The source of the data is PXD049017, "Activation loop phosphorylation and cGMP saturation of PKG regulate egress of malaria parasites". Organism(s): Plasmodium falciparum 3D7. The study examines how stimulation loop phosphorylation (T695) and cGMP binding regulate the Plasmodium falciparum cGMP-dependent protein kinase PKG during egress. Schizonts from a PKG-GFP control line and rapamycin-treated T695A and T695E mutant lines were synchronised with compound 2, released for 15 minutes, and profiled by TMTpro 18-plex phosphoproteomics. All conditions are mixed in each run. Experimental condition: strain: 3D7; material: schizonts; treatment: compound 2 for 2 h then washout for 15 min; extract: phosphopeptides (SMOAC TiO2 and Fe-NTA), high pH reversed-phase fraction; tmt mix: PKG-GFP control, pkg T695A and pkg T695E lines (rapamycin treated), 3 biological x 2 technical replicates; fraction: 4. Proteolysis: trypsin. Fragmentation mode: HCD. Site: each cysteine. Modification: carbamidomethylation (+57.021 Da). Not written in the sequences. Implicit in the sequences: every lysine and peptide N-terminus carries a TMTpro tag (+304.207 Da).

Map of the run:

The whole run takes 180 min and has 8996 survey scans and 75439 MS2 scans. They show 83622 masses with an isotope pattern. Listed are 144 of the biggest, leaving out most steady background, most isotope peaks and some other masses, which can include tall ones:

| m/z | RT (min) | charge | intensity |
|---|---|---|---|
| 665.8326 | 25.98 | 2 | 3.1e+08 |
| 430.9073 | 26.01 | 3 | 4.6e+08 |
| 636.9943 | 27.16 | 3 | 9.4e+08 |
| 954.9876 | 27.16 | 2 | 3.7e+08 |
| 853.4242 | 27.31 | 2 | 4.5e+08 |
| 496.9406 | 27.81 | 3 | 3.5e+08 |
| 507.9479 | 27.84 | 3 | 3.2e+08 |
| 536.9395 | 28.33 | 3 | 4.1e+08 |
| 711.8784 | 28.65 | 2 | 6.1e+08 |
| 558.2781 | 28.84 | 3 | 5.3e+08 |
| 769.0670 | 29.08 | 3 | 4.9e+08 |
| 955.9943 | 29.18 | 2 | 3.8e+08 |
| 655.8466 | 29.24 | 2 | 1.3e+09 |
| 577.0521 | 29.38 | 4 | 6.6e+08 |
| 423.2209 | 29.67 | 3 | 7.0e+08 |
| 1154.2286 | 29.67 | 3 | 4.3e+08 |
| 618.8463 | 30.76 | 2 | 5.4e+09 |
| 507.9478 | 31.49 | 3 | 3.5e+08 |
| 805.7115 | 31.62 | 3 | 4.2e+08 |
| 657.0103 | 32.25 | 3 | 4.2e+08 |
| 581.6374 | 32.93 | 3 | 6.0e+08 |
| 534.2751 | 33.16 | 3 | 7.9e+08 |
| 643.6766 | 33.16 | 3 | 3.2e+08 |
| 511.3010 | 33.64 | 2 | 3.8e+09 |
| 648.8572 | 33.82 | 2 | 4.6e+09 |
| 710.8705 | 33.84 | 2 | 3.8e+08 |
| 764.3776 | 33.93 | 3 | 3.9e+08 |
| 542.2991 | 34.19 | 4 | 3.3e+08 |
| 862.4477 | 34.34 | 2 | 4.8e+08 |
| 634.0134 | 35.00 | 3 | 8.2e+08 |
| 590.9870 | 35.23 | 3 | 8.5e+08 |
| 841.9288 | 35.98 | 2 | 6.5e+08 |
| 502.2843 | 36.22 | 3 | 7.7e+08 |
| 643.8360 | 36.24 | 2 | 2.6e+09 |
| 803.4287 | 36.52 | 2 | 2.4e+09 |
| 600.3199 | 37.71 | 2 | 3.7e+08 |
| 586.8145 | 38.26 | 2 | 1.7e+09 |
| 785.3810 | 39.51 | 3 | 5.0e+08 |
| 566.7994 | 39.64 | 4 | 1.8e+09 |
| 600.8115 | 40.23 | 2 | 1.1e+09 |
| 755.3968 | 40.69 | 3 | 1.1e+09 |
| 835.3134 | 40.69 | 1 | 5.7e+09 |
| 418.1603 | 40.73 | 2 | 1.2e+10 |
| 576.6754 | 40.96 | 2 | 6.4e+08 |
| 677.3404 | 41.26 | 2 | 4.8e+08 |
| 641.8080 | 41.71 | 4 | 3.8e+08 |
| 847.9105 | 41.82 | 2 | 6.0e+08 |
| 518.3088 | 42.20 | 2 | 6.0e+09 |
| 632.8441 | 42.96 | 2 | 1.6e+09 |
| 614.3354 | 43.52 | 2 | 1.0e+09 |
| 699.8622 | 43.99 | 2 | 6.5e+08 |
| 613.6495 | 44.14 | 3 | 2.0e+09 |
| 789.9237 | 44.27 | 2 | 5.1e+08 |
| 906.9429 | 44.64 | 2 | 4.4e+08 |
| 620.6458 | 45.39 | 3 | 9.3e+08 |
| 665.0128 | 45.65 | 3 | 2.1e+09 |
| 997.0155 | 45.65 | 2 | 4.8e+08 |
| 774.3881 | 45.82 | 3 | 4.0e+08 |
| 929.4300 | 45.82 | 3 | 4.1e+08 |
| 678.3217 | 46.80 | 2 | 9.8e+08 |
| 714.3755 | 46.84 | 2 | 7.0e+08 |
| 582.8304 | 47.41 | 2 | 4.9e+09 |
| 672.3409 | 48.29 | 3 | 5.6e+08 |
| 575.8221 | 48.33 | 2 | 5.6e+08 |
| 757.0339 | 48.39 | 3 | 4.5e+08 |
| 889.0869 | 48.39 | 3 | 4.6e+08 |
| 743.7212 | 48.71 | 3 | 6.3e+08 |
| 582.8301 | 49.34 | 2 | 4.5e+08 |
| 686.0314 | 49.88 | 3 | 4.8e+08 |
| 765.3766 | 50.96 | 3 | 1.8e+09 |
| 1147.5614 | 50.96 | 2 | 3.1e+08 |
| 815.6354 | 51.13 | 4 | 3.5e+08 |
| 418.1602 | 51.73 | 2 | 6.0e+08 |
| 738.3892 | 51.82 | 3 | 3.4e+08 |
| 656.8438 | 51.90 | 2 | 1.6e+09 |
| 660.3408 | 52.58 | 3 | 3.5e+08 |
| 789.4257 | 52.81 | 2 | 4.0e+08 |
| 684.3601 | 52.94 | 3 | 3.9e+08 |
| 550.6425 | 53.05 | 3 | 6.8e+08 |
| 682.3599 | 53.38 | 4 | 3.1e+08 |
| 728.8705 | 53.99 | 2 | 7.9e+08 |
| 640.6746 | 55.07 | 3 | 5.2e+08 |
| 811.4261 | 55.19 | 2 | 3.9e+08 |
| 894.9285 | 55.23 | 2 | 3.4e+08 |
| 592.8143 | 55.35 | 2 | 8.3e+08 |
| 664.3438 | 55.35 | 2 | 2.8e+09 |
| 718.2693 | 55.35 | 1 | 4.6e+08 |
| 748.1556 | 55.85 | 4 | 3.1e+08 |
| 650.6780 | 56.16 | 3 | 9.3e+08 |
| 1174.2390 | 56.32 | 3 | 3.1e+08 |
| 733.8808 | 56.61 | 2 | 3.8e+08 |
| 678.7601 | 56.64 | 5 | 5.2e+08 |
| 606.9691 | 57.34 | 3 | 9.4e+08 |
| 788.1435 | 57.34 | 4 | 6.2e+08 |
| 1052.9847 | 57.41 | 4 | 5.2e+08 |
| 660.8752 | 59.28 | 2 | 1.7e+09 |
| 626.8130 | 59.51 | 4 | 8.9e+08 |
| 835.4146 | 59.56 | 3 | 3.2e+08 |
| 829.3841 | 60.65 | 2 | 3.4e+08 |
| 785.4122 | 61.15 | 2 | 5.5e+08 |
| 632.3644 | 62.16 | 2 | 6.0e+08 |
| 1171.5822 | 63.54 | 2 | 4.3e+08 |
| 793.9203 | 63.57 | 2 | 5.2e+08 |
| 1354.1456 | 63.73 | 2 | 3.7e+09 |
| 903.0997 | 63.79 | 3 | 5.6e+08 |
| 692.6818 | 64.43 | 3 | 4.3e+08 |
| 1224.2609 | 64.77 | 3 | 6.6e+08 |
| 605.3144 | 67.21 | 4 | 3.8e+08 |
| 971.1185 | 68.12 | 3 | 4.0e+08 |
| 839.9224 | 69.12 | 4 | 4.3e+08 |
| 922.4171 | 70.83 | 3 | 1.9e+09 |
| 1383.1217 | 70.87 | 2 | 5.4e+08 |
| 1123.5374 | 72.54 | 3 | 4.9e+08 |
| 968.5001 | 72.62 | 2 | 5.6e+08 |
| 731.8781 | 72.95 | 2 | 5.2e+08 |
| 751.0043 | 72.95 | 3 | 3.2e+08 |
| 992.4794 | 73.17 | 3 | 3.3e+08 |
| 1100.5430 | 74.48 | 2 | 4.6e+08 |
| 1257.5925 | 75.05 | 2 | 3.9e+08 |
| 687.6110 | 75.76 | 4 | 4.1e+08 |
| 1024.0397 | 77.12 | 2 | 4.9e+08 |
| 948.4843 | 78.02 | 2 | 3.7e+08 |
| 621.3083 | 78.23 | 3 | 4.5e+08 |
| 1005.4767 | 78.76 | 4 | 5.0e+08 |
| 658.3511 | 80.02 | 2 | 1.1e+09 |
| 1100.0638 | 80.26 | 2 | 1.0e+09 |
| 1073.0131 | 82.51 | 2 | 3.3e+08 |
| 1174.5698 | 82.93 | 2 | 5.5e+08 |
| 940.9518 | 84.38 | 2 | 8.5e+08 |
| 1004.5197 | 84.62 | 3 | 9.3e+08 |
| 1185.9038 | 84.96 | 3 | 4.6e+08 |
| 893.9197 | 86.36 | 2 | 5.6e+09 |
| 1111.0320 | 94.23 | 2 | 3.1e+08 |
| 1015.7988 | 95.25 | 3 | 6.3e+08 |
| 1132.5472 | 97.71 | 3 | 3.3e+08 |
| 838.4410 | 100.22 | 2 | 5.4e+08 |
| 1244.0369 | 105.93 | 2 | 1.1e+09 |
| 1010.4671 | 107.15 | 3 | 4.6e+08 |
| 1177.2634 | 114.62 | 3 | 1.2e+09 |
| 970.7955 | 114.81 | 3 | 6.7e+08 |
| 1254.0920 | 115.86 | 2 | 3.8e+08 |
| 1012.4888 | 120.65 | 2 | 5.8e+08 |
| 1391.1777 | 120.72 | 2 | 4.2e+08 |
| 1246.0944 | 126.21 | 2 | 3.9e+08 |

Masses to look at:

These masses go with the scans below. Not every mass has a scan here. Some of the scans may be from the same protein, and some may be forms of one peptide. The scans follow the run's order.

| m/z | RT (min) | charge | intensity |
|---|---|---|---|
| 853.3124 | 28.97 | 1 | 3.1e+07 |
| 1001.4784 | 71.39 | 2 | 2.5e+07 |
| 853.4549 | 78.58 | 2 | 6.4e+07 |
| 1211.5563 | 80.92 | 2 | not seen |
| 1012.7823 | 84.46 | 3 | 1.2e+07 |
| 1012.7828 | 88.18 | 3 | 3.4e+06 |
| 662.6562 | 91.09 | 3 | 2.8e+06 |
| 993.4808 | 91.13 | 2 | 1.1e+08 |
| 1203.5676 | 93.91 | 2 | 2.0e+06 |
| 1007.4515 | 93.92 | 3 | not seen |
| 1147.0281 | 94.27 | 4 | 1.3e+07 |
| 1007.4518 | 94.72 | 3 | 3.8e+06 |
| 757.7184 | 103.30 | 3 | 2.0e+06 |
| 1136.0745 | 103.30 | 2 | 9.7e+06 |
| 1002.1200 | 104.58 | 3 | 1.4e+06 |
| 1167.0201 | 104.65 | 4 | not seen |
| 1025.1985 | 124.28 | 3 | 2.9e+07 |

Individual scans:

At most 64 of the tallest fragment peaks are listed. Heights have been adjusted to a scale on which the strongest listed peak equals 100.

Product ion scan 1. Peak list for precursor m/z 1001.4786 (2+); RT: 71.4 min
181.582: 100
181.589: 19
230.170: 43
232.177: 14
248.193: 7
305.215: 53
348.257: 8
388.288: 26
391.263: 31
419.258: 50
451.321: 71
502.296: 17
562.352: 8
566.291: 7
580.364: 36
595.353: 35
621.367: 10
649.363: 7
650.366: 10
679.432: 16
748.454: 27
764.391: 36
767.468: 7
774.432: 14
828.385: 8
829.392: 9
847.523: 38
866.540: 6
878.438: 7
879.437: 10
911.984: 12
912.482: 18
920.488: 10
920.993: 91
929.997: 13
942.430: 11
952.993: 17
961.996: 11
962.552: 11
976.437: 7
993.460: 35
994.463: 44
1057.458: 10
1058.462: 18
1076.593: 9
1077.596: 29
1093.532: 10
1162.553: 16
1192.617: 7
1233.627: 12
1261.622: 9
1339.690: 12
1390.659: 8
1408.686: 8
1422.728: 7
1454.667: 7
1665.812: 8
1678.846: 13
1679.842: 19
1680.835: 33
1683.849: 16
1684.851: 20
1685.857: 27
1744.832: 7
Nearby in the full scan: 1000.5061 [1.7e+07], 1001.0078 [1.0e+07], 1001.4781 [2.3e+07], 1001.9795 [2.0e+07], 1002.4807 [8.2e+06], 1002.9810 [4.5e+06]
Fragment annotation: 451.321 [y1] | 580.364 [y2] | 679.432 [y3] | 419.258 [b1] | 566.291 [b2] | 828.385 [b4] | 942.430 [b5] | 1057.458 [b6] | 562.352 [y2-H2O] | 748.454 [y4-H3PO4] | 847.523 [y5-H3PO4] | 962.552 [y6-H3PO4] | 1076.593 [y7-H3PO4] | 502.296 [b2-CH4SO] | 649.363 [b3-CH4SO] | 764.391 [b4-CH4SO] | 878.438 [b5-CH4SO] | 993.460 [b6-CH4SO] | 391.263 [a1] | 305.215 [tag ion] | 994.463 [b6-CH4SO iso1]
Match: NM[Oxidation]FDNDVS[Phospho]VEK, 99%
From: Myosin E, putative (PF3D7_0613900, C6KSY1)

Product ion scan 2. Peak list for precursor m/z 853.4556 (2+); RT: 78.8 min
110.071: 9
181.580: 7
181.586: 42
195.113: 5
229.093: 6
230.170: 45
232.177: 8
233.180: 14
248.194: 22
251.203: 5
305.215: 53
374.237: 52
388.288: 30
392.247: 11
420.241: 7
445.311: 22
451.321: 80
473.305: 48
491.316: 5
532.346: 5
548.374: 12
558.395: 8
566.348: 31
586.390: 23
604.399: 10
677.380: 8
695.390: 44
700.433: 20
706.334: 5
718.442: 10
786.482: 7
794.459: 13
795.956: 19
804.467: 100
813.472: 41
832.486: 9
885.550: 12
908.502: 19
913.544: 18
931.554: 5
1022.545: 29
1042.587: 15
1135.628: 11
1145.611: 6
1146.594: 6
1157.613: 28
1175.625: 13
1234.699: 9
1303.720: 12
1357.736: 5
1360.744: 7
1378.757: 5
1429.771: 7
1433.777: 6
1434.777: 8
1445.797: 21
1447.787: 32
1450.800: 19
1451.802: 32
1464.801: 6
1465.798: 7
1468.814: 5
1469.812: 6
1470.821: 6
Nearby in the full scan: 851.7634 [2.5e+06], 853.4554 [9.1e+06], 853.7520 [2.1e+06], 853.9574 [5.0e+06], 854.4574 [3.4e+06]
Fragment annotation: 451.321 [y1] | 566.348 [y2] | 695.390 [y3] | 794.459 [y4] | 908.502 [y5] | 1022.545 [y6] | 1135.628 [y7] | 1234.699 [y8] | 677.380 [y3-H2O] | 473.305 [b2-H3PO4] | 586.390 [b3-H3PO4] | 700.433 [b4-H3PO4] | 913.544 [b6-H3PO4] | 1042.587 [b7-H3PO4] | 1157.613 [b8-H3PO4] | 804.467 [prec-H3PO4(2+)] | 229.093 [internal-NN] | 305.215 [tag ion]
Match: S[Phospho]VLNNVEDK, 99%
From: Myosin E, putative (PF3D7_0613900, C6KSY1)

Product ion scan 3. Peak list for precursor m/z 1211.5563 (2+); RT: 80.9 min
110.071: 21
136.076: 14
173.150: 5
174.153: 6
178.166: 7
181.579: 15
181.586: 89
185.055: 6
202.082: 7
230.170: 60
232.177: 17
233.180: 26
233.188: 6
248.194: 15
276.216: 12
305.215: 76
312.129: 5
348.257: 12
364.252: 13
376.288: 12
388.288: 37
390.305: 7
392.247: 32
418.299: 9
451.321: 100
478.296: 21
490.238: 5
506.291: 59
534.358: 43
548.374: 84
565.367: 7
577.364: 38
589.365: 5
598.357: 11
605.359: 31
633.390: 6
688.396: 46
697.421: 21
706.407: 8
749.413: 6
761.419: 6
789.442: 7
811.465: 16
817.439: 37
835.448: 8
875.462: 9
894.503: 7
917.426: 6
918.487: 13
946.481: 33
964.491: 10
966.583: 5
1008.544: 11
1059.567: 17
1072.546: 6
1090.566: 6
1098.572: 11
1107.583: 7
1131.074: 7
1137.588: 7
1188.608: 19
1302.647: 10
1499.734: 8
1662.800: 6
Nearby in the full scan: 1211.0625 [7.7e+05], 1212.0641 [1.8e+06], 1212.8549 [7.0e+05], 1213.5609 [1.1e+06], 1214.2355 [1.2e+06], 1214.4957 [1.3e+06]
Fragment annotation: 451.321 [y1] | 598.357 [y2] | 761.419 [y3] | 875.462 [y4] | 392.247 [b1] | 506.291 [b2] | 605.359 [b3] | 534.358 [y2-CH4SO] | 697.421 [y3-CH4SO] | 811.465 [y4-CH4SO] | 1072.546 [y6-CH4SO] | 688.396 [b4-H3PO4] | 817.439 [b5-H3PO4] | 946.481 [b6-H3PO4] | 1059.567 [b7-H3PO4] | 1188.608 [b8-H3PO4] | 1302.647 [b9-H3PO4] | 364.252 [a1] | 478.296 [a2] | 577.364 [a3] | 136.076 [immonium Y] | 305.215 [tag ion]
Match: SNVT[Phospho]EELENM[Oxidation]NYM[Oxidation]K, 99%
From: Myosin E, putative (PF3D7_0613900, C6KSY1)

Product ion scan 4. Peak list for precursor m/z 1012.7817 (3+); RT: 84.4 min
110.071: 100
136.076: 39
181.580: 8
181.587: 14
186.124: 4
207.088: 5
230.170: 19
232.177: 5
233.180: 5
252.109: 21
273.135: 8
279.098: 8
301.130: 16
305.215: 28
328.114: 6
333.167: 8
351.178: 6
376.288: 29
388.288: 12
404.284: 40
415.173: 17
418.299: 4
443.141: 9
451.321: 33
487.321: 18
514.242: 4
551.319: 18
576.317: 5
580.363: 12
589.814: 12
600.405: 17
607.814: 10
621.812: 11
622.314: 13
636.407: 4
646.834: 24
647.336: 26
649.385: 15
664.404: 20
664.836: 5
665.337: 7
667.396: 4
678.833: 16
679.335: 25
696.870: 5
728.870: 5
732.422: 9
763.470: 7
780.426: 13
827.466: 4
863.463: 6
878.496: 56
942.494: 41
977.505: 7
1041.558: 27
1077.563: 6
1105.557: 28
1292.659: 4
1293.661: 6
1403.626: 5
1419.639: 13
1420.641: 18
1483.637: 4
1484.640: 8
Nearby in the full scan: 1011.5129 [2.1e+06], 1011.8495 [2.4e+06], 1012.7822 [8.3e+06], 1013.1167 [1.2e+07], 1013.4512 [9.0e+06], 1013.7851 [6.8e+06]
Fragment annotation: 451.321 [y1] | 580.363 [y2] | 404.284 [b1] | 551.319 [b2] | 664.404 [b3] | 827.466 [b4] | 942.494 [b5] | 1105.557 [b6] | 621.812 [b7(2+)] | 678.833 [b8(2+)] | 649.385 [y3-H3PO4] | 780.426 [y4-H3PO4] | 1483.637 [y10-H3PO4] | 487.321 [b2-CH4SO] | 600.405 [b3-CH4SO] | 763.470 [b4-CH4SO] | 878.496 [b5-CH4SO] | 1041.558 [b6-CH4SO] | 1292.659 [b8-CH4SO] | 376.288 [a1] | 636.407 [a3] | 1077.563 [a6] | 252.109 [internal-HN] | 273.135 [internal-YH-CO] | 279.098 [internal-YD] | 301.130 [internal-YH] | 328.114 [internal-PDD] | 351.178 [internal-HNV] | 415.173 [internal-YHN] | 443.141 [internal-PDDD] | 514.242 [internal-YHNV] | 110.071 [immonium H] | 136.076 [immonium Y] | 305.215 [tag ion] | 622.314 [b7(2+) iso1] | 679.335 [b8(2+) iso1] | 1293.661 [b8-CH4SO iso1] | 1484.640 [y10-H3PO4 iso1]
Match: VM[Oxidation]IYDYHNVPDDDNM[Oxidation]MS[Phospho]EK, 95%
From: Myosin E, putative (PF3D7_0613900, C6KSY1)

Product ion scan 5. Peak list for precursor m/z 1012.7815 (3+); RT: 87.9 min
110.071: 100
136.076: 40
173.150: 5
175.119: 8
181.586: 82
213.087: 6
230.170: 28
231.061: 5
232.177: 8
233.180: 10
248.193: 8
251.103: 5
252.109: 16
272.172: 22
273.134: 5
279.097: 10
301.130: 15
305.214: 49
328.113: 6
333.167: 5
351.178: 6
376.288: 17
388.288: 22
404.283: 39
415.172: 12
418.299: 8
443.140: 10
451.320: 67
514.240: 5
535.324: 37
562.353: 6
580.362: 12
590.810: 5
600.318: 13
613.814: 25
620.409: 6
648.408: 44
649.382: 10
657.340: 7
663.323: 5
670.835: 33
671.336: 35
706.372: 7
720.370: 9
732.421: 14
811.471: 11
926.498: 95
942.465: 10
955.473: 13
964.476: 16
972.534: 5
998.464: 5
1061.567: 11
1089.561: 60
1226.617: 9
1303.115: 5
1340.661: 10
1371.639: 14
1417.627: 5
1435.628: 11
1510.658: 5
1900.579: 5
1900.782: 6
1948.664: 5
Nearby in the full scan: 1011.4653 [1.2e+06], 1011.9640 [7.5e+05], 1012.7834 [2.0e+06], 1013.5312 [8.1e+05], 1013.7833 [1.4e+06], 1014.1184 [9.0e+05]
Same precursor as scan 4, but 4 min later. A modification may sit on another residue here, which would move the fragments between the two sites. The peaks in common include that scan's b1, y1 and y2.
Fragment annotation: 451.320 [y1] | 580.362 [y2] | 404.283 [b1] | 535.324 [b2] | 648.408 [b3] | 811.471 [b4] | 926.498 [b5] | 1089.561 [b6] | 1226.617 [b7] | 613.814 [b7(2+)] | 1340.661 [b8] | 670.835 [b8(2+)] | 720.370 [b9(2+)] | 998.464 [b14(2+)] | 562.353 [y2-H2O] | 649.382 [y3-H3PO4] | 376.288 [a1] | 620.409 [a3] | 1061.567 [a6] | 213.087 [internal-PD] | 231.061 [internal-DD] | 251.103 [internal-YD-CO] | 252.109 [internal-HN] | 273.134 [internal-YH-CO] | 279.097 [internal-YD] | 301.130 [internal-YH] | 328.113 [internal-PDD] | 351.178 [internal-HNV] | 415.172 [internal-YHN] | 443.140 [internal-PDDD] | 514.240 [internal-YHNV] | 110.071 [immonium H] | 136.076 [immonium Y] | 305.214 [tag ion] | 671.336 [b8(2+) iso1]
Match: VMIYDYHNVPDDDNM[Oxidation]M[Oxidation]S[Phospho]EK, 99%
From: Myosin E, putative (PF3D7_0613900, C6KSY1)

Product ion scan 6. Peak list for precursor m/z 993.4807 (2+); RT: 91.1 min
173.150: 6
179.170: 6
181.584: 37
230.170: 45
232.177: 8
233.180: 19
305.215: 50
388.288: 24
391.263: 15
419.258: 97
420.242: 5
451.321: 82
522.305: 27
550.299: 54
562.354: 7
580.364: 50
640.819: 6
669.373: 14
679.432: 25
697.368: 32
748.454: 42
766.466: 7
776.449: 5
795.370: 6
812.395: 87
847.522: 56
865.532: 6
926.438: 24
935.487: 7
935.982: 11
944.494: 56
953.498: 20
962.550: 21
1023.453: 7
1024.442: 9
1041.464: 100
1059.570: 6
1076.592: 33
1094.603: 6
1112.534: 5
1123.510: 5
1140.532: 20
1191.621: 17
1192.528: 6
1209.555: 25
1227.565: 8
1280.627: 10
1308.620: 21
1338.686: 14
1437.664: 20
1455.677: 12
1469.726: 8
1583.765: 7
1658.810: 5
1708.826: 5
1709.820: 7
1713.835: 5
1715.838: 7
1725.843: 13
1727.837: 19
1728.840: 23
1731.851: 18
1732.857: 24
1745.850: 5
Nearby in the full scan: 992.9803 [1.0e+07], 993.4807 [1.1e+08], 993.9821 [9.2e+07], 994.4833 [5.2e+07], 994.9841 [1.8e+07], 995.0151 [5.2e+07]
Against scan 1, the neutral mass is about 16.00 Da lighter. The peaks in common include scan 1's b1, y1, y2 and y3. Moved by the same mass: that scan's b2 to 550.299, b4 to 812.395, b5 to 926.438, b6 to 1041.464.
Fragment annotation: 451.321 [y1] | 580.364 [y2] | 679.432 [y3] | 419.258 [b1] | 550.299 [b2] | 697.368 [b3] | 812.395 [b4] | 926.438 [b5] | 1041.464 [b6] | 1140.532 [b7] | 562.354 [y2-H2O] | 748.454 [y4-H3PO4] | 847.522 [y5-H3PO4] | 962.550 [y6-H3PO4] | 1076.592 [y7-H3PO4] | 1191.621 [y8-H3PO4] | 1338.686 [y9-H3PO4] | 1469.726 [y10-H3PO4] | 795.370 [b4-NH3] | 1023.453 [b6-H2O] | 1024.442 [b6-NH3] | 1123.510 [b7-NH3] | 1209.555 [b8-H3PO4] | 1308.620 [b9-H3PO4] | 1437.664 [b10-H3PO4] | 391.263 [a1] | 522.305 [a2] | 669.373 [a3] | 1112.534 [a7] | 944.494 [prec-H3PO4(2+)] | 305.215 [tag ion]
Match: NMFDNDVS[Phospho]VEK, 99%
From: Myosin E, putative (PF3D7_0613900, C6KSY1)

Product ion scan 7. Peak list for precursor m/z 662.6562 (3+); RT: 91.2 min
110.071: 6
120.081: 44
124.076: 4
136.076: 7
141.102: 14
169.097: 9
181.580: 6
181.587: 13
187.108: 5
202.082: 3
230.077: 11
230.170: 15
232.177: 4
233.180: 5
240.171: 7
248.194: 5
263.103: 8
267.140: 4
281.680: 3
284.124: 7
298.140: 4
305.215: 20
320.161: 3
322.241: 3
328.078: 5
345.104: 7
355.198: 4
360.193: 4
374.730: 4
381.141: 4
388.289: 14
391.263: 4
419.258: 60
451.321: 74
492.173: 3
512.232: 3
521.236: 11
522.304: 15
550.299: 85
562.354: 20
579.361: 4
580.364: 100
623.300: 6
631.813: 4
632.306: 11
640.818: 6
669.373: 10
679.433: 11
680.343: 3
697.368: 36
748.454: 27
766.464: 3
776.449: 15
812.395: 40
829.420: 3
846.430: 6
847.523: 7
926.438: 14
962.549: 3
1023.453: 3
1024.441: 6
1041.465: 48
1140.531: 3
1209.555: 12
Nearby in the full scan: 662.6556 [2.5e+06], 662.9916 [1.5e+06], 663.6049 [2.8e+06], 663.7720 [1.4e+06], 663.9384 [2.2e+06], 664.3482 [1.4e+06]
Same neutral mass as scan 6, in a different charge state and at about the same time. The peaks in common include that scan's b3, b4, b5, b6, b7, y1, y2 and y3.
Fragment annotation: 451.321 [y1] | 580.364 [y2] | 679.433 [y3] | 846.430 [y4] | 419.258 [b1] | 550.299 [b2] | 697.368 [b3] | 812.395 [b4] | 926.438 [b5] | 1041.465 [b6] | 1140.531 [b7] | 562.354 [y2-H2O] | 281.680 [y2-H2O(2+)] | 748.454 [y4-H3PO4] | 374.730 [y4-H3PO4(2+)] | 847.523 [y5-H3PO4] | 962.549 [y6-H3PO4] | 680.343 [b3-NH3] | 1023.453 [b6-H2O] | 1024.441 [b6-NH3] | 1209.555 [b8-H3PO4] | 391.263 [a1] | 522.304 [a2] | 669.373 [a3] | 202.082 [internal-DN-CO] | 230.077 [internal-DN] | 263.103 [internal-FD] | 345.104 [internal-DND] | 492.173 [internal-FDND] | 120.081 [immonium F] | 305.215 [tag ion]
Match: NMFDNDVS[Phospho]VEK, 99%
From: Myosin E, putative (PF3D7_0613900, C6KSY1)

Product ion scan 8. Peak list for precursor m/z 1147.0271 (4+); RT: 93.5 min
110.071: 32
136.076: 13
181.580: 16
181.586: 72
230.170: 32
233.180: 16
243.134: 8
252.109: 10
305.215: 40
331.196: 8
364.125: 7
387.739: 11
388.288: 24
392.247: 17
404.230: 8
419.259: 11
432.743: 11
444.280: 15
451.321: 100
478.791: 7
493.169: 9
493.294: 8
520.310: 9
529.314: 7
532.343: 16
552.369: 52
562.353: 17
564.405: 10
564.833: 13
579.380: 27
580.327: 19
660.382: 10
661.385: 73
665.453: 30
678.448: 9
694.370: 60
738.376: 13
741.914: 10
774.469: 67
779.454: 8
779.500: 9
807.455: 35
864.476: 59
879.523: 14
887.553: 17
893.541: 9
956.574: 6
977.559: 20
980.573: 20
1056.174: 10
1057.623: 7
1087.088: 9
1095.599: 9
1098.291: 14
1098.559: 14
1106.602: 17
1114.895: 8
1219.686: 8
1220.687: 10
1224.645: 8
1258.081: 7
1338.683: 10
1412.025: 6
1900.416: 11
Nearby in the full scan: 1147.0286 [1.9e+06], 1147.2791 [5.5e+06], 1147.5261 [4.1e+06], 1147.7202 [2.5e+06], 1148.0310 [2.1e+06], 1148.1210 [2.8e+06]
Fragment annotation: 451.321 [y1] | 552.369 [y2] | 665.453 [y3] | 779.500 [y4] | 893.541 [y5] | 980.573 [y6] | 1095.599 [y7] | 1224.645 [y8] | 1338.683 [y9] | 738.376 [y10(2+)] | 392.247 [b1] | 493.294 [b2] | 580.327 [b3] | 694.370 [b4] | 807.455 [b5] | 864.476 [b6] | 977.559 [b7] | 1106.602 [b8] | 1219.686 [b9] | 1087.088 [b14(2+)] | 243.134 [internal-IE] | 252.109 [internal-HN] | 562.353 [internal-EK] | 110.071 [immonium H] | 136.076 [immonium Y] | 305.215 [tag ion] | 1220.687 [b9 iso1]
Match: STSNIGIELYDNEKNS[Phospho]DDS[Phospho]CVHNEDSNNLTK, 90%; STSNIGIELY[Phospho]DNEKNSDDS[Phospho]CVHNEDSNNLTK, 5%; STSNIGIELY[Phospho]DNEKNS[Phospho]DDSCVHNEDSNNLTK, 5%
Same sequence; the site is what is uncertain.
From: Myosin E, putative (PF3D7_0613900, C6KSY1)

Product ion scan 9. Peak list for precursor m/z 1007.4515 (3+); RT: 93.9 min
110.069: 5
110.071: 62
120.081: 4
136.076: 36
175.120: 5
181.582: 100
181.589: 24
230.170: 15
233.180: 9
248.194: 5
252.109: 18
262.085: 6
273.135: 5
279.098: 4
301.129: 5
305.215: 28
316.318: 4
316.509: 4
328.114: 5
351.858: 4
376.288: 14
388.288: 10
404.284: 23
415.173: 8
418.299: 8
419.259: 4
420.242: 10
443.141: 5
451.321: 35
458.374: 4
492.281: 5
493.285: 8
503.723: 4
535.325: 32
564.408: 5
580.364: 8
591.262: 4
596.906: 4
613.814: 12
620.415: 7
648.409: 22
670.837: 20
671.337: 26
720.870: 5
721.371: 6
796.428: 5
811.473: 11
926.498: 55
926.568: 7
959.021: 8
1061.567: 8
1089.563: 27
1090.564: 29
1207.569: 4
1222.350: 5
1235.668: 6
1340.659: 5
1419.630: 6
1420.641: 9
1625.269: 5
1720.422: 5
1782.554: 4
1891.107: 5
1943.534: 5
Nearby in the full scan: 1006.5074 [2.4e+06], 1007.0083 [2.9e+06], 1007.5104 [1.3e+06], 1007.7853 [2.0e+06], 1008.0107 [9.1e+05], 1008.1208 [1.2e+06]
Relative to scan 5, this peptide measures about 15.99 Da lighter. The peaks in common include that scan's b4, b5, b6, b7(2+), b8, b8(2+), y1 and y2.
Fragment annotation: 451.321 [y1] | 580.364 [y2] | 404.284 [b1] | 535.325 [b2] | 648.409 [b3] | 811.473 [b4] | 926.498 [b5] | 1089.563 [b6] | 613.814 [b7(2+)] | 1340.659 [b8] | 670.837 [b8(2+)] | 796.428 [y4-H3PO4] | 376.288 [a1] | 620.415 [a3] | 1061.567 [a6] | 252.109 [internal-HN] | 273.135 [internal-YH-CO] | 279.098 [internal-YD] | 301.129 [internal-YH] | 328.114 [internal-PDD] | 415.173 [internal-YHN] | 443.141 [internal-PDDD] | 110.071 [immonium H] | 136.076 [immonium Y] | 305.215 [tag ion] | 671.337 [b8(2+) iso1] | 1090.564 [b6 iso1]
Match: VMIYDYHNVPDDDNMM[Oxidation]S[Phospho]EK, 85%; VMIYDYHNVPDDDNM[Oxidation]MS[Phospho]EK, 15%
Same sequence; the site is what is uncertain.
From: Myosin E, putative (PF3D7_0613900, C6KSY1)

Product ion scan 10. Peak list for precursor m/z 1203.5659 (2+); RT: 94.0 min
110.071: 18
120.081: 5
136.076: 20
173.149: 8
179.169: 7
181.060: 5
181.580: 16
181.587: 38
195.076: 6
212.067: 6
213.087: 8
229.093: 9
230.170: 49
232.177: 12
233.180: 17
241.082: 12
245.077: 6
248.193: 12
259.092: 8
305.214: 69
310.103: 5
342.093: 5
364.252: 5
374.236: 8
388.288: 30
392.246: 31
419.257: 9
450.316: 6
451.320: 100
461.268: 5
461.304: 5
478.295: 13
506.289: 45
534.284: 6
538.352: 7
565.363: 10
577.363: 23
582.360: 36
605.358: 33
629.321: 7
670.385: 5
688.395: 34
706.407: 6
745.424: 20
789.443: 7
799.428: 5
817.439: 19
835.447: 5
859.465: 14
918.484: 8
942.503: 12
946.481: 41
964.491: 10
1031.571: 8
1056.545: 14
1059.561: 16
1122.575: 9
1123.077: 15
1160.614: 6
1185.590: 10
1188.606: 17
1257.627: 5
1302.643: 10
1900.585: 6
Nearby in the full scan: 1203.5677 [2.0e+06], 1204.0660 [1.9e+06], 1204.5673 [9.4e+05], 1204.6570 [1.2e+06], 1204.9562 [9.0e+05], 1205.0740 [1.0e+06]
Relative to scan 3, the neutral mass is about 15.98 Da lighter. Recurring here: scan 3's b1, b2, b3 and y1. Shifted by that mass: scan 3's y3 to 745.424, y4 to 859.465.
Fragment annotation: 451.320 [y1] | 582.360 [y2] | 745.424 [y3] | 859.465 [y4] | 392.246 [b1] | 506.289 [b2] | 605.358 [b3] | 942.503 [y5-CH4SO] | 1056.545 [y6-CH4SO] | 1185.590 [y7-CH4SO] | 688.395 [b4-H3PO4] | 817.439 [b5-H3PO4] | 946.481 [b6-H3PO4] | 1059.561 [b7-H3PO4] | 1188.606 [b8-H3PO4] | 1302.643 [b9-H3PO4] | 364.252 [a1] | 478.295 [a2] | 577.363 [a3] | 241.082 [internal-EE-H2O] | 259.092 [internal-EE] | 136.076 [immonium Y] | 305.214 [tag ion]
Match: SNVT[Phospho]EELENM[Oxidation]NYMK, 99%
From: Myosin E, putative (PF3D7_0613900, C6KSY1)

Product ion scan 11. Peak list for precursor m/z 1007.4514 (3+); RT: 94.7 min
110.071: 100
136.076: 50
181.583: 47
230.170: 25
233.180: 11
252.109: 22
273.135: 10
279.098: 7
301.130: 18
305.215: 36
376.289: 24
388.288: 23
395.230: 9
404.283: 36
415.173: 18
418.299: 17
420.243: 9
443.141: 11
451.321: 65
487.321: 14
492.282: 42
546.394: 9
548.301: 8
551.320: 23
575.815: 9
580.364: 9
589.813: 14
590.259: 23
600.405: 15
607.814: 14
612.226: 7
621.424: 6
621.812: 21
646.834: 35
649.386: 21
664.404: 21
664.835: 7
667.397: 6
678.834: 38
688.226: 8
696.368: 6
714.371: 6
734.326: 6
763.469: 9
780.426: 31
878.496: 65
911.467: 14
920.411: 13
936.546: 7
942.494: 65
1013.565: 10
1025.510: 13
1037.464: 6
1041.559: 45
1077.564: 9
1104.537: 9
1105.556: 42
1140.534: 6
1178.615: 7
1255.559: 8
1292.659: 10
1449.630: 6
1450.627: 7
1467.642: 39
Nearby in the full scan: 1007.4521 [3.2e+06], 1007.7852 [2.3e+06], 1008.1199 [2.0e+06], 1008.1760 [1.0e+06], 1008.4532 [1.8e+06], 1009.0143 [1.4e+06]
Same precursor as scan 9. A modification may sit on another residue here, which would move the fragments between the two sites. The peaks in common include scan 9's b1, y1 and y2.
Fragment annotation: 451.321 [y1] | 580.364 [y2] | 404.283 [b1] | 551.320 [b2] | 664.404 [b3] | 942.494 [b5] | 1105.556 [b6] | 621.812 [b7(2+)] | 678.834 [b8(2+)] | 649.386 [y3-H3PO4] | 780.426 [y4-H3PO4] | 911.467 [y5-H3PO4] | 1025.510 [y6-H3PO4] | 1140.534 [y7-H3PO4] | 1255.559 [y8-H3PO4] | 1467.642 [y10-H3PO4] | 734.326 [y10-H3PO4(2+)] | 487.321 [b2-CH4SO] | 600.405 [b3-CH4SO] | 763.469 [b4-CH4SO] | 878.496 [b5-CH4SO] | 1041.559 [b6-CH4SO] | 1178.615 [b7-CH4SO] | 1292.659 [b8-CH4SO] | 376.289 [a1] | 1077.564 [a6] | 252.109 [internal-HN] | 273.135 [internal-YH-CO] | 279.098 [internal-YD] | 301.130 [internal-YH] | 415.173 [internal-YHN] | 443.141 [internal-PDDD] | 688.226 [internal-PDDDNM] | 110.071 [immonium H] | 136.076 [immonium Y] | 305.215 [tag ion]
Match: VM[Oxidation]IYDYHNVPDDDNMMS[Phospho]EK, 99%
From: Myosin E, putative (PF3D7_0613900, C6KSY1)

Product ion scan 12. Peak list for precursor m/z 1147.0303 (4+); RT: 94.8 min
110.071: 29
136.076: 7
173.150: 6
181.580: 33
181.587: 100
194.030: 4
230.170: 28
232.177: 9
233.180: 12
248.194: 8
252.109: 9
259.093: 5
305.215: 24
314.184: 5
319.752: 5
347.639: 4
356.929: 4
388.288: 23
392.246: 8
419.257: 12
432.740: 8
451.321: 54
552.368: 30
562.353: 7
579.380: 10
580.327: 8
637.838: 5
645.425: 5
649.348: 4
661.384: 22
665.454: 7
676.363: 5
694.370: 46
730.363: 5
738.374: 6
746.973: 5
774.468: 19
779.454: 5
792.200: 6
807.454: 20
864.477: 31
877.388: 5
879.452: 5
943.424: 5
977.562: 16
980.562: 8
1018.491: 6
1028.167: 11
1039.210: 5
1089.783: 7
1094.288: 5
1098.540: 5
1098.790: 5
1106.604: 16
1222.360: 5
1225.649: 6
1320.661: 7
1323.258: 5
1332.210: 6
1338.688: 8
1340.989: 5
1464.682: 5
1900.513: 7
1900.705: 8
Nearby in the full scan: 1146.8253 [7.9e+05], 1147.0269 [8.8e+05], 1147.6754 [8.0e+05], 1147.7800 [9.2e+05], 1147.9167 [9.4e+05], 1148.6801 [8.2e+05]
Fragment annotation: 451.321 [y1] | 552.368 [y2] | 665.454 [y3] | 1338.688 [y9] | 738.374 [y10(2+)] | 392.246 [b1] | 580.327 [b3] | 694.370 [b4] | 807.454 [b5] | 864.477 [b6] | 977.562 [b7] | 1106.604 [b8] | 676.363 [b4-H2O] | 110.071 [immonium H] | 136.076 [immonium Y] | 305.215 [tag ion]
Match: STSNIGIELYDNEKNS[Phospho]DDS[Phospho]CVHNEDSNNLTK, 45%; STSNIGIELY[Phospho]DNEKNS[Phospho]DDSCVHNEDSNNLTK, 20%; STSNIGIELY[Phospho]DNEKNSDDS[Phospho]CVHNEDSNNLTK, 20%
Same sequence; the site is what is uncertain.
From: Myosin E, putative (PF3D7_0613900, C6KSY1)

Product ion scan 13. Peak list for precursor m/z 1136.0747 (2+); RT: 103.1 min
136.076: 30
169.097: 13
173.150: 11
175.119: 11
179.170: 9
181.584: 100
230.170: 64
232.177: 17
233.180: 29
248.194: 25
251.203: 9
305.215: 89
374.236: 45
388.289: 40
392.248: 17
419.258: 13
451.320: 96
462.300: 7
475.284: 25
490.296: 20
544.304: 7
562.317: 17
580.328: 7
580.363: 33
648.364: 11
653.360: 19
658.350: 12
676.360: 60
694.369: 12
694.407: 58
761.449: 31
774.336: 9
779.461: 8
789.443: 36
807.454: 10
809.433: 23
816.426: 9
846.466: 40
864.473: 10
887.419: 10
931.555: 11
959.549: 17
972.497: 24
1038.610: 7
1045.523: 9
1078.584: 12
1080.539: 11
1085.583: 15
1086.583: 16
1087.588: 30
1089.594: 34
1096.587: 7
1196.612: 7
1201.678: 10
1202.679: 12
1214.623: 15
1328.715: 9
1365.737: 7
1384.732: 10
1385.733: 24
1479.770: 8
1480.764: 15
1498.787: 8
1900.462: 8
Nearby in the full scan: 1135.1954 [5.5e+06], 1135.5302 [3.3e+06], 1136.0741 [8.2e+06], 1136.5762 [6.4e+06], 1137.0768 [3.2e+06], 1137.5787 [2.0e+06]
Fragment annotation: 451.320 [y1] | 580.363 [y2] | 694.407 [y3] | 809.433 [y4] | 972.497 [y5] | 1085.583 [y6] | 1214.623 [y7] | 1384.732 [y9] | 392.248 [b1] | 774.336 [b4] | 887.419 [b5] | 1196.612 [y7-H2O] | 475.284 [b2-H2O] | 562.317 [b3-H3PO4] | 676.360 [b4-H3PO4] | 789.443 [b5-H3PO4] | 846.466 [b6-H3PO4] | 959.549 [b7-H3PO4] | 1201.678 [b9-H3PO4] | 1479.770 [b11-H3PO4] | 136.076 [immonium Y] | 305.215 [tag ion] | 1086.583 [y6 iso1] | 1202.679 [b9-H3PO4 iso1]
Match: STS[Phospho]NIGIELYDNEK, 45%; ST[Phospho]SNIGIELYDNEK, 30%; S[Phospho]TSNIGIELYDNEK, 20%
Same sequence; the site is what is uncertain.
From: Myosin E, putative (PF3D7_0613900, C6KSY1)

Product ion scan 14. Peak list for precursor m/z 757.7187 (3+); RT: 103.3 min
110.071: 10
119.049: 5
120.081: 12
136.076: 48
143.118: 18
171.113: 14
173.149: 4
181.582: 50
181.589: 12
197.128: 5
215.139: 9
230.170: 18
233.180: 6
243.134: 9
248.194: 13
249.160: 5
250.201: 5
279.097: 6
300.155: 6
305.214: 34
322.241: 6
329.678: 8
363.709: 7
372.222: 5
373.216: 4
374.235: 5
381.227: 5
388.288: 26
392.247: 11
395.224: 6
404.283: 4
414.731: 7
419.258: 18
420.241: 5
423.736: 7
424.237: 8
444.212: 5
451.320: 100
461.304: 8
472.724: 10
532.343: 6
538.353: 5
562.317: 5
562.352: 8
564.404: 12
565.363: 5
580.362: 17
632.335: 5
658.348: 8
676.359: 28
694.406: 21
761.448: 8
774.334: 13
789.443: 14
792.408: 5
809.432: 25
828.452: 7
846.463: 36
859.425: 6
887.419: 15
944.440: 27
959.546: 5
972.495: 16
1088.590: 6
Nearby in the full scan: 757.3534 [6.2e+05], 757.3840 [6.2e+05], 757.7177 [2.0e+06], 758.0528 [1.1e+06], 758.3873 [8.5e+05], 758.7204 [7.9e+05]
Fragment annotation: 451.320 [y1] | 580.362 [y2] | 694.406 [y3] | 809.432 [y4] | 972.495 [y5] | 392.247 [b1] | 774.334 [b4] | 887.419 [b5] | 944.440 [b6] | 562.352 [y2-H2O] | 792.408 [y4-NH3] | 562.317 [b3-H3PO4] | 676.359 [b4-H3PO4] | 789.443 [b5-H3PO4] | 846.463 [b6-H3PO4] | 959.546 [b7-H3PO4] | 1088.590 [b8-H3PO4] | 859.425 [a5] | 143.118 [internal-IG-CO] | 171.113 [internal-IG] | 215.139 [internal-IE-CO] | 243.134 [internal-IE] | 279.097 [internal-YD] | 300.155 [internal-GIE] | 136.076 [immonium Y] | 305.214 [tag ion]
Match: STS[Phospho]NIGIELYDNEK, 60%; ST[Phospho]SNIGIELYDNEK, 35%
Same sequence; the site is what is uncertain.
From: Myosin E, putative (PF3D7_0613900, C6KSY1)

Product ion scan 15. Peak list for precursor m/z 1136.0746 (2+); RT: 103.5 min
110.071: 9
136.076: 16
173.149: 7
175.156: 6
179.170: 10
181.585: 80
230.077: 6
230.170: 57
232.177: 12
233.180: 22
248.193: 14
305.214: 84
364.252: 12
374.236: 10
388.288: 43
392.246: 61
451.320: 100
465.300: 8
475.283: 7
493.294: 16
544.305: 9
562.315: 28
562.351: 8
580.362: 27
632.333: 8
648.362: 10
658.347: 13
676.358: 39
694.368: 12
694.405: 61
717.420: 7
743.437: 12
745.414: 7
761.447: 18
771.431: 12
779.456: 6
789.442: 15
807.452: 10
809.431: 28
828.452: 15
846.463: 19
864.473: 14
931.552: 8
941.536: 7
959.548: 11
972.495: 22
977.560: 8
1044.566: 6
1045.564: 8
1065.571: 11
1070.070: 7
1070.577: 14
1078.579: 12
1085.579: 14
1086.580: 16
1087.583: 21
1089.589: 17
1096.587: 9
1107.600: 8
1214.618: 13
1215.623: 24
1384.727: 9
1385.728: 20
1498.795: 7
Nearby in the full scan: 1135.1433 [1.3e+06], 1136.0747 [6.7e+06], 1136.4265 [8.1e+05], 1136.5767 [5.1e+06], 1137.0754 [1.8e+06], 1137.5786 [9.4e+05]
Relative to scan 8, this peptide measures about 2313.94 Da lighter. Shared peaks include scan 8's b1, b2 and y1.
Fragment annotation: 451.320 [y1] | 580.362 [y2] | 694.405 [y3] | 809.431 [y4] | 972.495 [y5] | 1085.579 [y6] | 1214.618 [y7] | 1384.727 [y9] | 392.246 [b1] | 493.294 [b2] | 562.351 [y2-H2O] | 475.283 [b2-H2O] | 562.315 [b3-H3PO4] | 676.358 [b4-H3PO4] | 789.442 [b5-H3PO4] | 846.463 [b6-H3PO4] | 959.548 [b7-H3PO4] | 364.252 [a1] | 465.300 [a2] | 230.077 [internal-DN] | 136.076 [immonium Y] | 305.214 [tag ion] | 1086.580 [y6 iso1] | 1087.583 [y6 iso2]
Match: STS[Phospho]NIGIELYDNEK, 98%
From: Myosin E, putative (PF3D7_0613900, C6KSY1)

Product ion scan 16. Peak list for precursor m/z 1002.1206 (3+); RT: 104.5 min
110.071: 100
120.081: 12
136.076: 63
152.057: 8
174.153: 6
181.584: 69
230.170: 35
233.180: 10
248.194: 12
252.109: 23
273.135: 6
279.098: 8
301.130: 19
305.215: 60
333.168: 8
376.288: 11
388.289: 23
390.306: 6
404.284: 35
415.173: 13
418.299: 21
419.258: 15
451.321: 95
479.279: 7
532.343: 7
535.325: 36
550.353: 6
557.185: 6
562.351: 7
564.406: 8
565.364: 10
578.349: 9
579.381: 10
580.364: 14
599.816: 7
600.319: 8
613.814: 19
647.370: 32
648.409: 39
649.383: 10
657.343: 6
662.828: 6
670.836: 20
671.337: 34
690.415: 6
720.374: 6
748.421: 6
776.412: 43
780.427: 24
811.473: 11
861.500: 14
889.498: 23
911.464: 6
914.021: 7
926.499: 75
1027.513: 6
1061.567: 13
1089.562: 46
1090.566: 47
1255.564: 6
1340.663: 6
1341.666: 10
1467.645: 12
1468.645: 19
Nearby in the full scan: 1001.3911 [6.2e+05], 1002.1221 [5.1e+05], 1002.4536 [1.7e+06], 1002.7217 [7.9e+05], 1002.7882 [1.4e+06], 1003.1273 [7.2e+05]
Against scan 11, the neutral mass is about 15.99 Da lighter. Shared peaks include scan 11's b1, y1 and y2. Moved by the same mass, divided by the ion's charge: scan 11's b2 to 535.325, b3 to 648.409, b5 to 926.499, b6 to 1089.562, b7(2+) to 613.814.
Fragment annotation: 451.321 [y1] | 580.364 [y2] | 404.284 [b1] | 535.325 [b2] | 648.409 [b3] | 811.473 [b4] | 926.499 [b5] | 1089.562 [b6] | 613.814 [b7(2+)] | 1340.663 [b8] | 670.836 [b8(2+)] | 720.374 [b9(2+)] | 562.351 [y2-H2O] | 649.383 [y3-H3PO4] | 780.427 [y4-H3PO4] | 911.464 [y5-H3PO4] | 1255.564 [y8-H3PO4] | 1467.645 [y10-H3PO4] | 376.288 [a1] | 1061.567 [a6] | 252.109 [internal-HN] | 273.135 [internal-YH-CO] | 279.098 [internal-YD] | 301.130 [internal-YH] | 415.173 [internal-YHN] | 557.185 [internal-PDDDN] | 110.071 [immonium H] | 136.076 [immonium Y] | 305.215 [tag ion] | 1090.566 [b6 iso1] | 1468.645 [y10-H3PO4 iso1]
Match: VMIYDYHNVPDDDNMMS[Phospho]EK, 99%
From: Myosin E, putative (PF3D7_0613900, C6KSY1)

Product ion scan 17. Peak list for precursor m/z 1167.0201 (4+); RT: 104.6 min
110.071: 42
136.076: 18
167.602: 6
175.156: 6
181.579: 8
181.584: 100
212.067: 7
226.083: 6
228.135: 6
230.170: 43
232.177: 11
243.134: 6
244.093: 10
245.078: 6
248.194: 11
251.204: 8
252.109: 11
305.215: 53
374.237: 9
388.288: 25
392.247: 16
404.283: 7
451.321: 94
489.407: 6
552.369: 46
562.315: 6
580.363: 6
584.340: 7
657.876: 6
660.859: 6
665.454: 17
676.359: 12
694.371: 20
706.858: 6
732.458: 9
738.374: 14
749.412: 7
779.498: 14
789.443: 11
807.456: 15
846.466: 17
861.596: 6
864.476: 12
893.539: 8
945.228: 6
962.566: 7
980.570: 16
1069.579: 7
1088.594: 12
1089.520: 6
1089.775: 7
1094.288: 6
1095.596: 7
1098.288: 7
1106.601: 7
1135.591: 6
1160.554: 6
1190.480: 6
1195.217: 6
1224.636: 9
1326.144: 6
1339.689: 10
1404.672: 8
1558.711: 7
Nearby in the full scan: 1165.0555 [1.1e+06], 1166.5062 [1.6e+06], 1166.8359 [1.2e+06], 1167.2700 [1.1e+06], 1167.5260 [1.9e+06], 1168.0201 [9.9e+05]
Against scan 8, this peptide measures about 79.97 Da heavier. The peaks in common include scan 8's y2, y3, y4, y5, y6, y7, y8 and y10(2+).
Fragment annotation: 451.321 [y1] | 552.369 [y2] | 665.454 [y3] | 779.498 [y4] | 893.539 [y5] | 980.570 [y6] | 1095.596 [y7] | 1224.636 [y8] | 738.374 [y10(2+)] | 392.247 [b1] | 694.371 [b4] | 807.456 [b5] | 864.476 [b6] | 1106.601 [b8] | 962.566 [y6-H2O] | 562.315 [b3-H2O] | 676.359 [b4-H2O] | 789.443 [b5-H2O] | 846.466 [b6-H2O] | 1088.594 [b8-H2O] | 226.083 [internal-NE-H2O] | 228.135 [internal-NI] | 243.134 [internal-IE] | 244.093 [internal-NE] | 245.078 [internal-ED] | 252.109 [internal-HN] | 110.071 [immonium H] | 136.076 [immonium Y] | 305.215 [tag ion]
Match: STSNIGIELY[Phospho]DNEKNS[Phospho]DDS[Phospho]CVHNEDSNNLTK, 75%
From: Myosin E, putative (PF3D7_0613900, C6KSY1), if the peptide is right

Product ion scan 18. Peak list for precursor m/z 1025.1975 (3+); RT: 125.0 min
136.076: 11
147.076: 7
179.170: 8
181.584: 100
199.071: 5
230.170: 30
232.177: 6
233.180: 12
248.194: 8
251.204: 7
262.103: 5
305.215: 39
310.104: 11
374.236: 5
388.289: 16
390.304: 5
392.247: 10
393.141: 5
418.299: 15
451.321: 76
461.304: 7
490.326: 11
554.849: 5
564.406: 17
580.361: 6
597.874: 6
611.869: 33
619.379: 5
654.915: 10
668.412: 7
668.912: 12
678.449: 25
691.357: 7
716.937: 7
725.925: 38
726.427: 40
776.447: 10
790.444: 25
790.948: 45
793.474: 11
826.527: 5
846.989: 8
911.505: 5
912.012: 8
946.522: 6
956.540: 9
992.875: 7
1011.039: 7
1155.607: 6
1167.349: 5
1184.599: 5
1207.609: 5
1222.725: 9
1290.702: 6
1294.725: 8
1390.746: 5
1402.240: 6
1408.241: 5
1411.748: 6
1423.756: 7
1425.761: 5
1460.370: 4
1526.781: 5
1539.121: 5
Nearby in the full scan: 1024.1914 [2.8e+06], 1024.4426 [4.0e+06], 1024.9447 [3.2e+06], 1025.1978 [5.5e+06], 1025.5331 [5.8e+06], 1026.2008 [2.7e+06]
Fragment annotation: 451.321 [y1] | 564.406 [y2] | 678.449 [y3] | 793.474 [y4] | 956.540 [y5] | 418.299 [b1] | 490.326 [b3(2+)] | 554.849 [b4(2+)] | 1222.725 [b5] | 611.869 [b5(2+)] | 668.412 [b6(2+)] | 725.925 [b7(2+)] | 790.444 [b8(2+)] | 846.989 [b9(2+)] | 911.505 [b10(2+)] | 776.447 [y4-NH3] | 390.304 [a1] | 393.141 [internal-YDN] | 136.076 [immonium Y] | 305.215 [tag ion] | 726.427 [b7(2+) iso1] | 790.948 [b8(2+) iso1] | 912.012 [b10(2+) iso1]
Match: IKEENIDEIES[Phospho]EYDNIK, 95%
From: Myosin E, putative (PF3D7_0613900, C6KSY1)

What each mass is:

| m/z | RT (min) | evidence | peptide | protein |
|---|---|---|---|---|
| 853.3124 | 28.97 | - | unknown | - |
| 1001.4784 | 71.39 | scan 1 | NM[Oxidation]FDNDVS[Phospho]VEK | Myosin E, putative (C6KSY1) |
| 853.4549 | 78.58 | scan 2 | S[Phospho]VLNNVEDK | Myosin E, putative (C6KSY1) |
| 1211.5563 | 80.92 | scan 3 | SNVT[Phospho]EELENM[Oxidation]NYM[Oxidation]K | Myosin E, putative (C6KSY1) |
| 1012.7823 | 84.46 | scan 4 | VM[Oxidation]IYDYHNVPDDDNM[Oxidation]MS[Phospho]EK | Myosin E, putative (C6KSY1) |
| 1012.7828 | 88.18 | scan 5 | VMIYDYHNVPDDDNM[Oxidation]M[Oxidation]S[Phospho]EK | Myosin E, putative (C6KSY1) |
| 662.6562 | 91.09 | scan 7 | NMFDNDVS[Phospho]VEK | Myosin E, putative (C6KSY1) |
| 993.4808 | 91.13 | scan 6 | NMFDNDVS[Phospho]VEK | Myosin E, putative (C6KSY1) |
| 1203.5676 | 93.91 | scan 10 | SNVT[Phospho]EELENM[Oxidation]NYMK | Myosin E, putative (C6KSY1) |
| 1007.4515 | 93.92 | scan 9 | VMIYDYHNVPDDDNMM[Oxidation]S[Phospho]EK (site uncertain) | Myosin E, putative (C6KSY1) |
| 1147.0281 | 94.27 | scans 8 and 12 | STSNIGIELYDNEKNS[Phospho]DDS[Phospho]CVHNEDSNNLTK (site uncertain) | Myosin E, putative (C6KSY1) |
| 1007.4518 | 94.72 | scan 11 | VM[Oxidation]IYDYHNVPDDDNMMS[Phospho]EK | Myosin E, putative (C6KSY1) |
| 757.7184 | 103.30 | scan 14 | STS[Phospho]NIGIELYDNEK (site uncertain) | Myosin E, putative (C6KSY1) |
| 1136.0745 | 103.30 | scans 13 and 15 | STS[Phospho]NIGIELYDNEK | Myosin E, putative (C6KSY1) |
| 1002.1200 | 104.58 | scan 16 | VMIYDYHNVPDDDNMMS[Phospho]EK | Myosin E, putative (C6KSY1) |
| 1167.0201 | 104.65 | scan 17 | STSNIGIELY[Phospho]DNEKNS[Phospho]DDS[Phospho]CVHNEDSNNLTK (uncertain) | Myosin E, putative (C6KSY1), if the peptide is right |
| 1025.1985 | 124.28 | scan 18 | IKEENIDEIES[Phospho]EYDNIK | Myosin E, putative (C6KSY1) |

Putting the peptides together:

- Scans 1, 2, 3, 4, 5, 6, 7, 8, 9, 10, 11, 12, 13, 14, 15, 16 and 18: 7 peptides of Myosin E, putative (PF3D7_0613900, C6KSY1). These scans cover residues 1522-1535, 1580-1599, 1638-1656, 1683-1699 and 1746-1776 of its 2153 residues. Scan 17 may belong here too.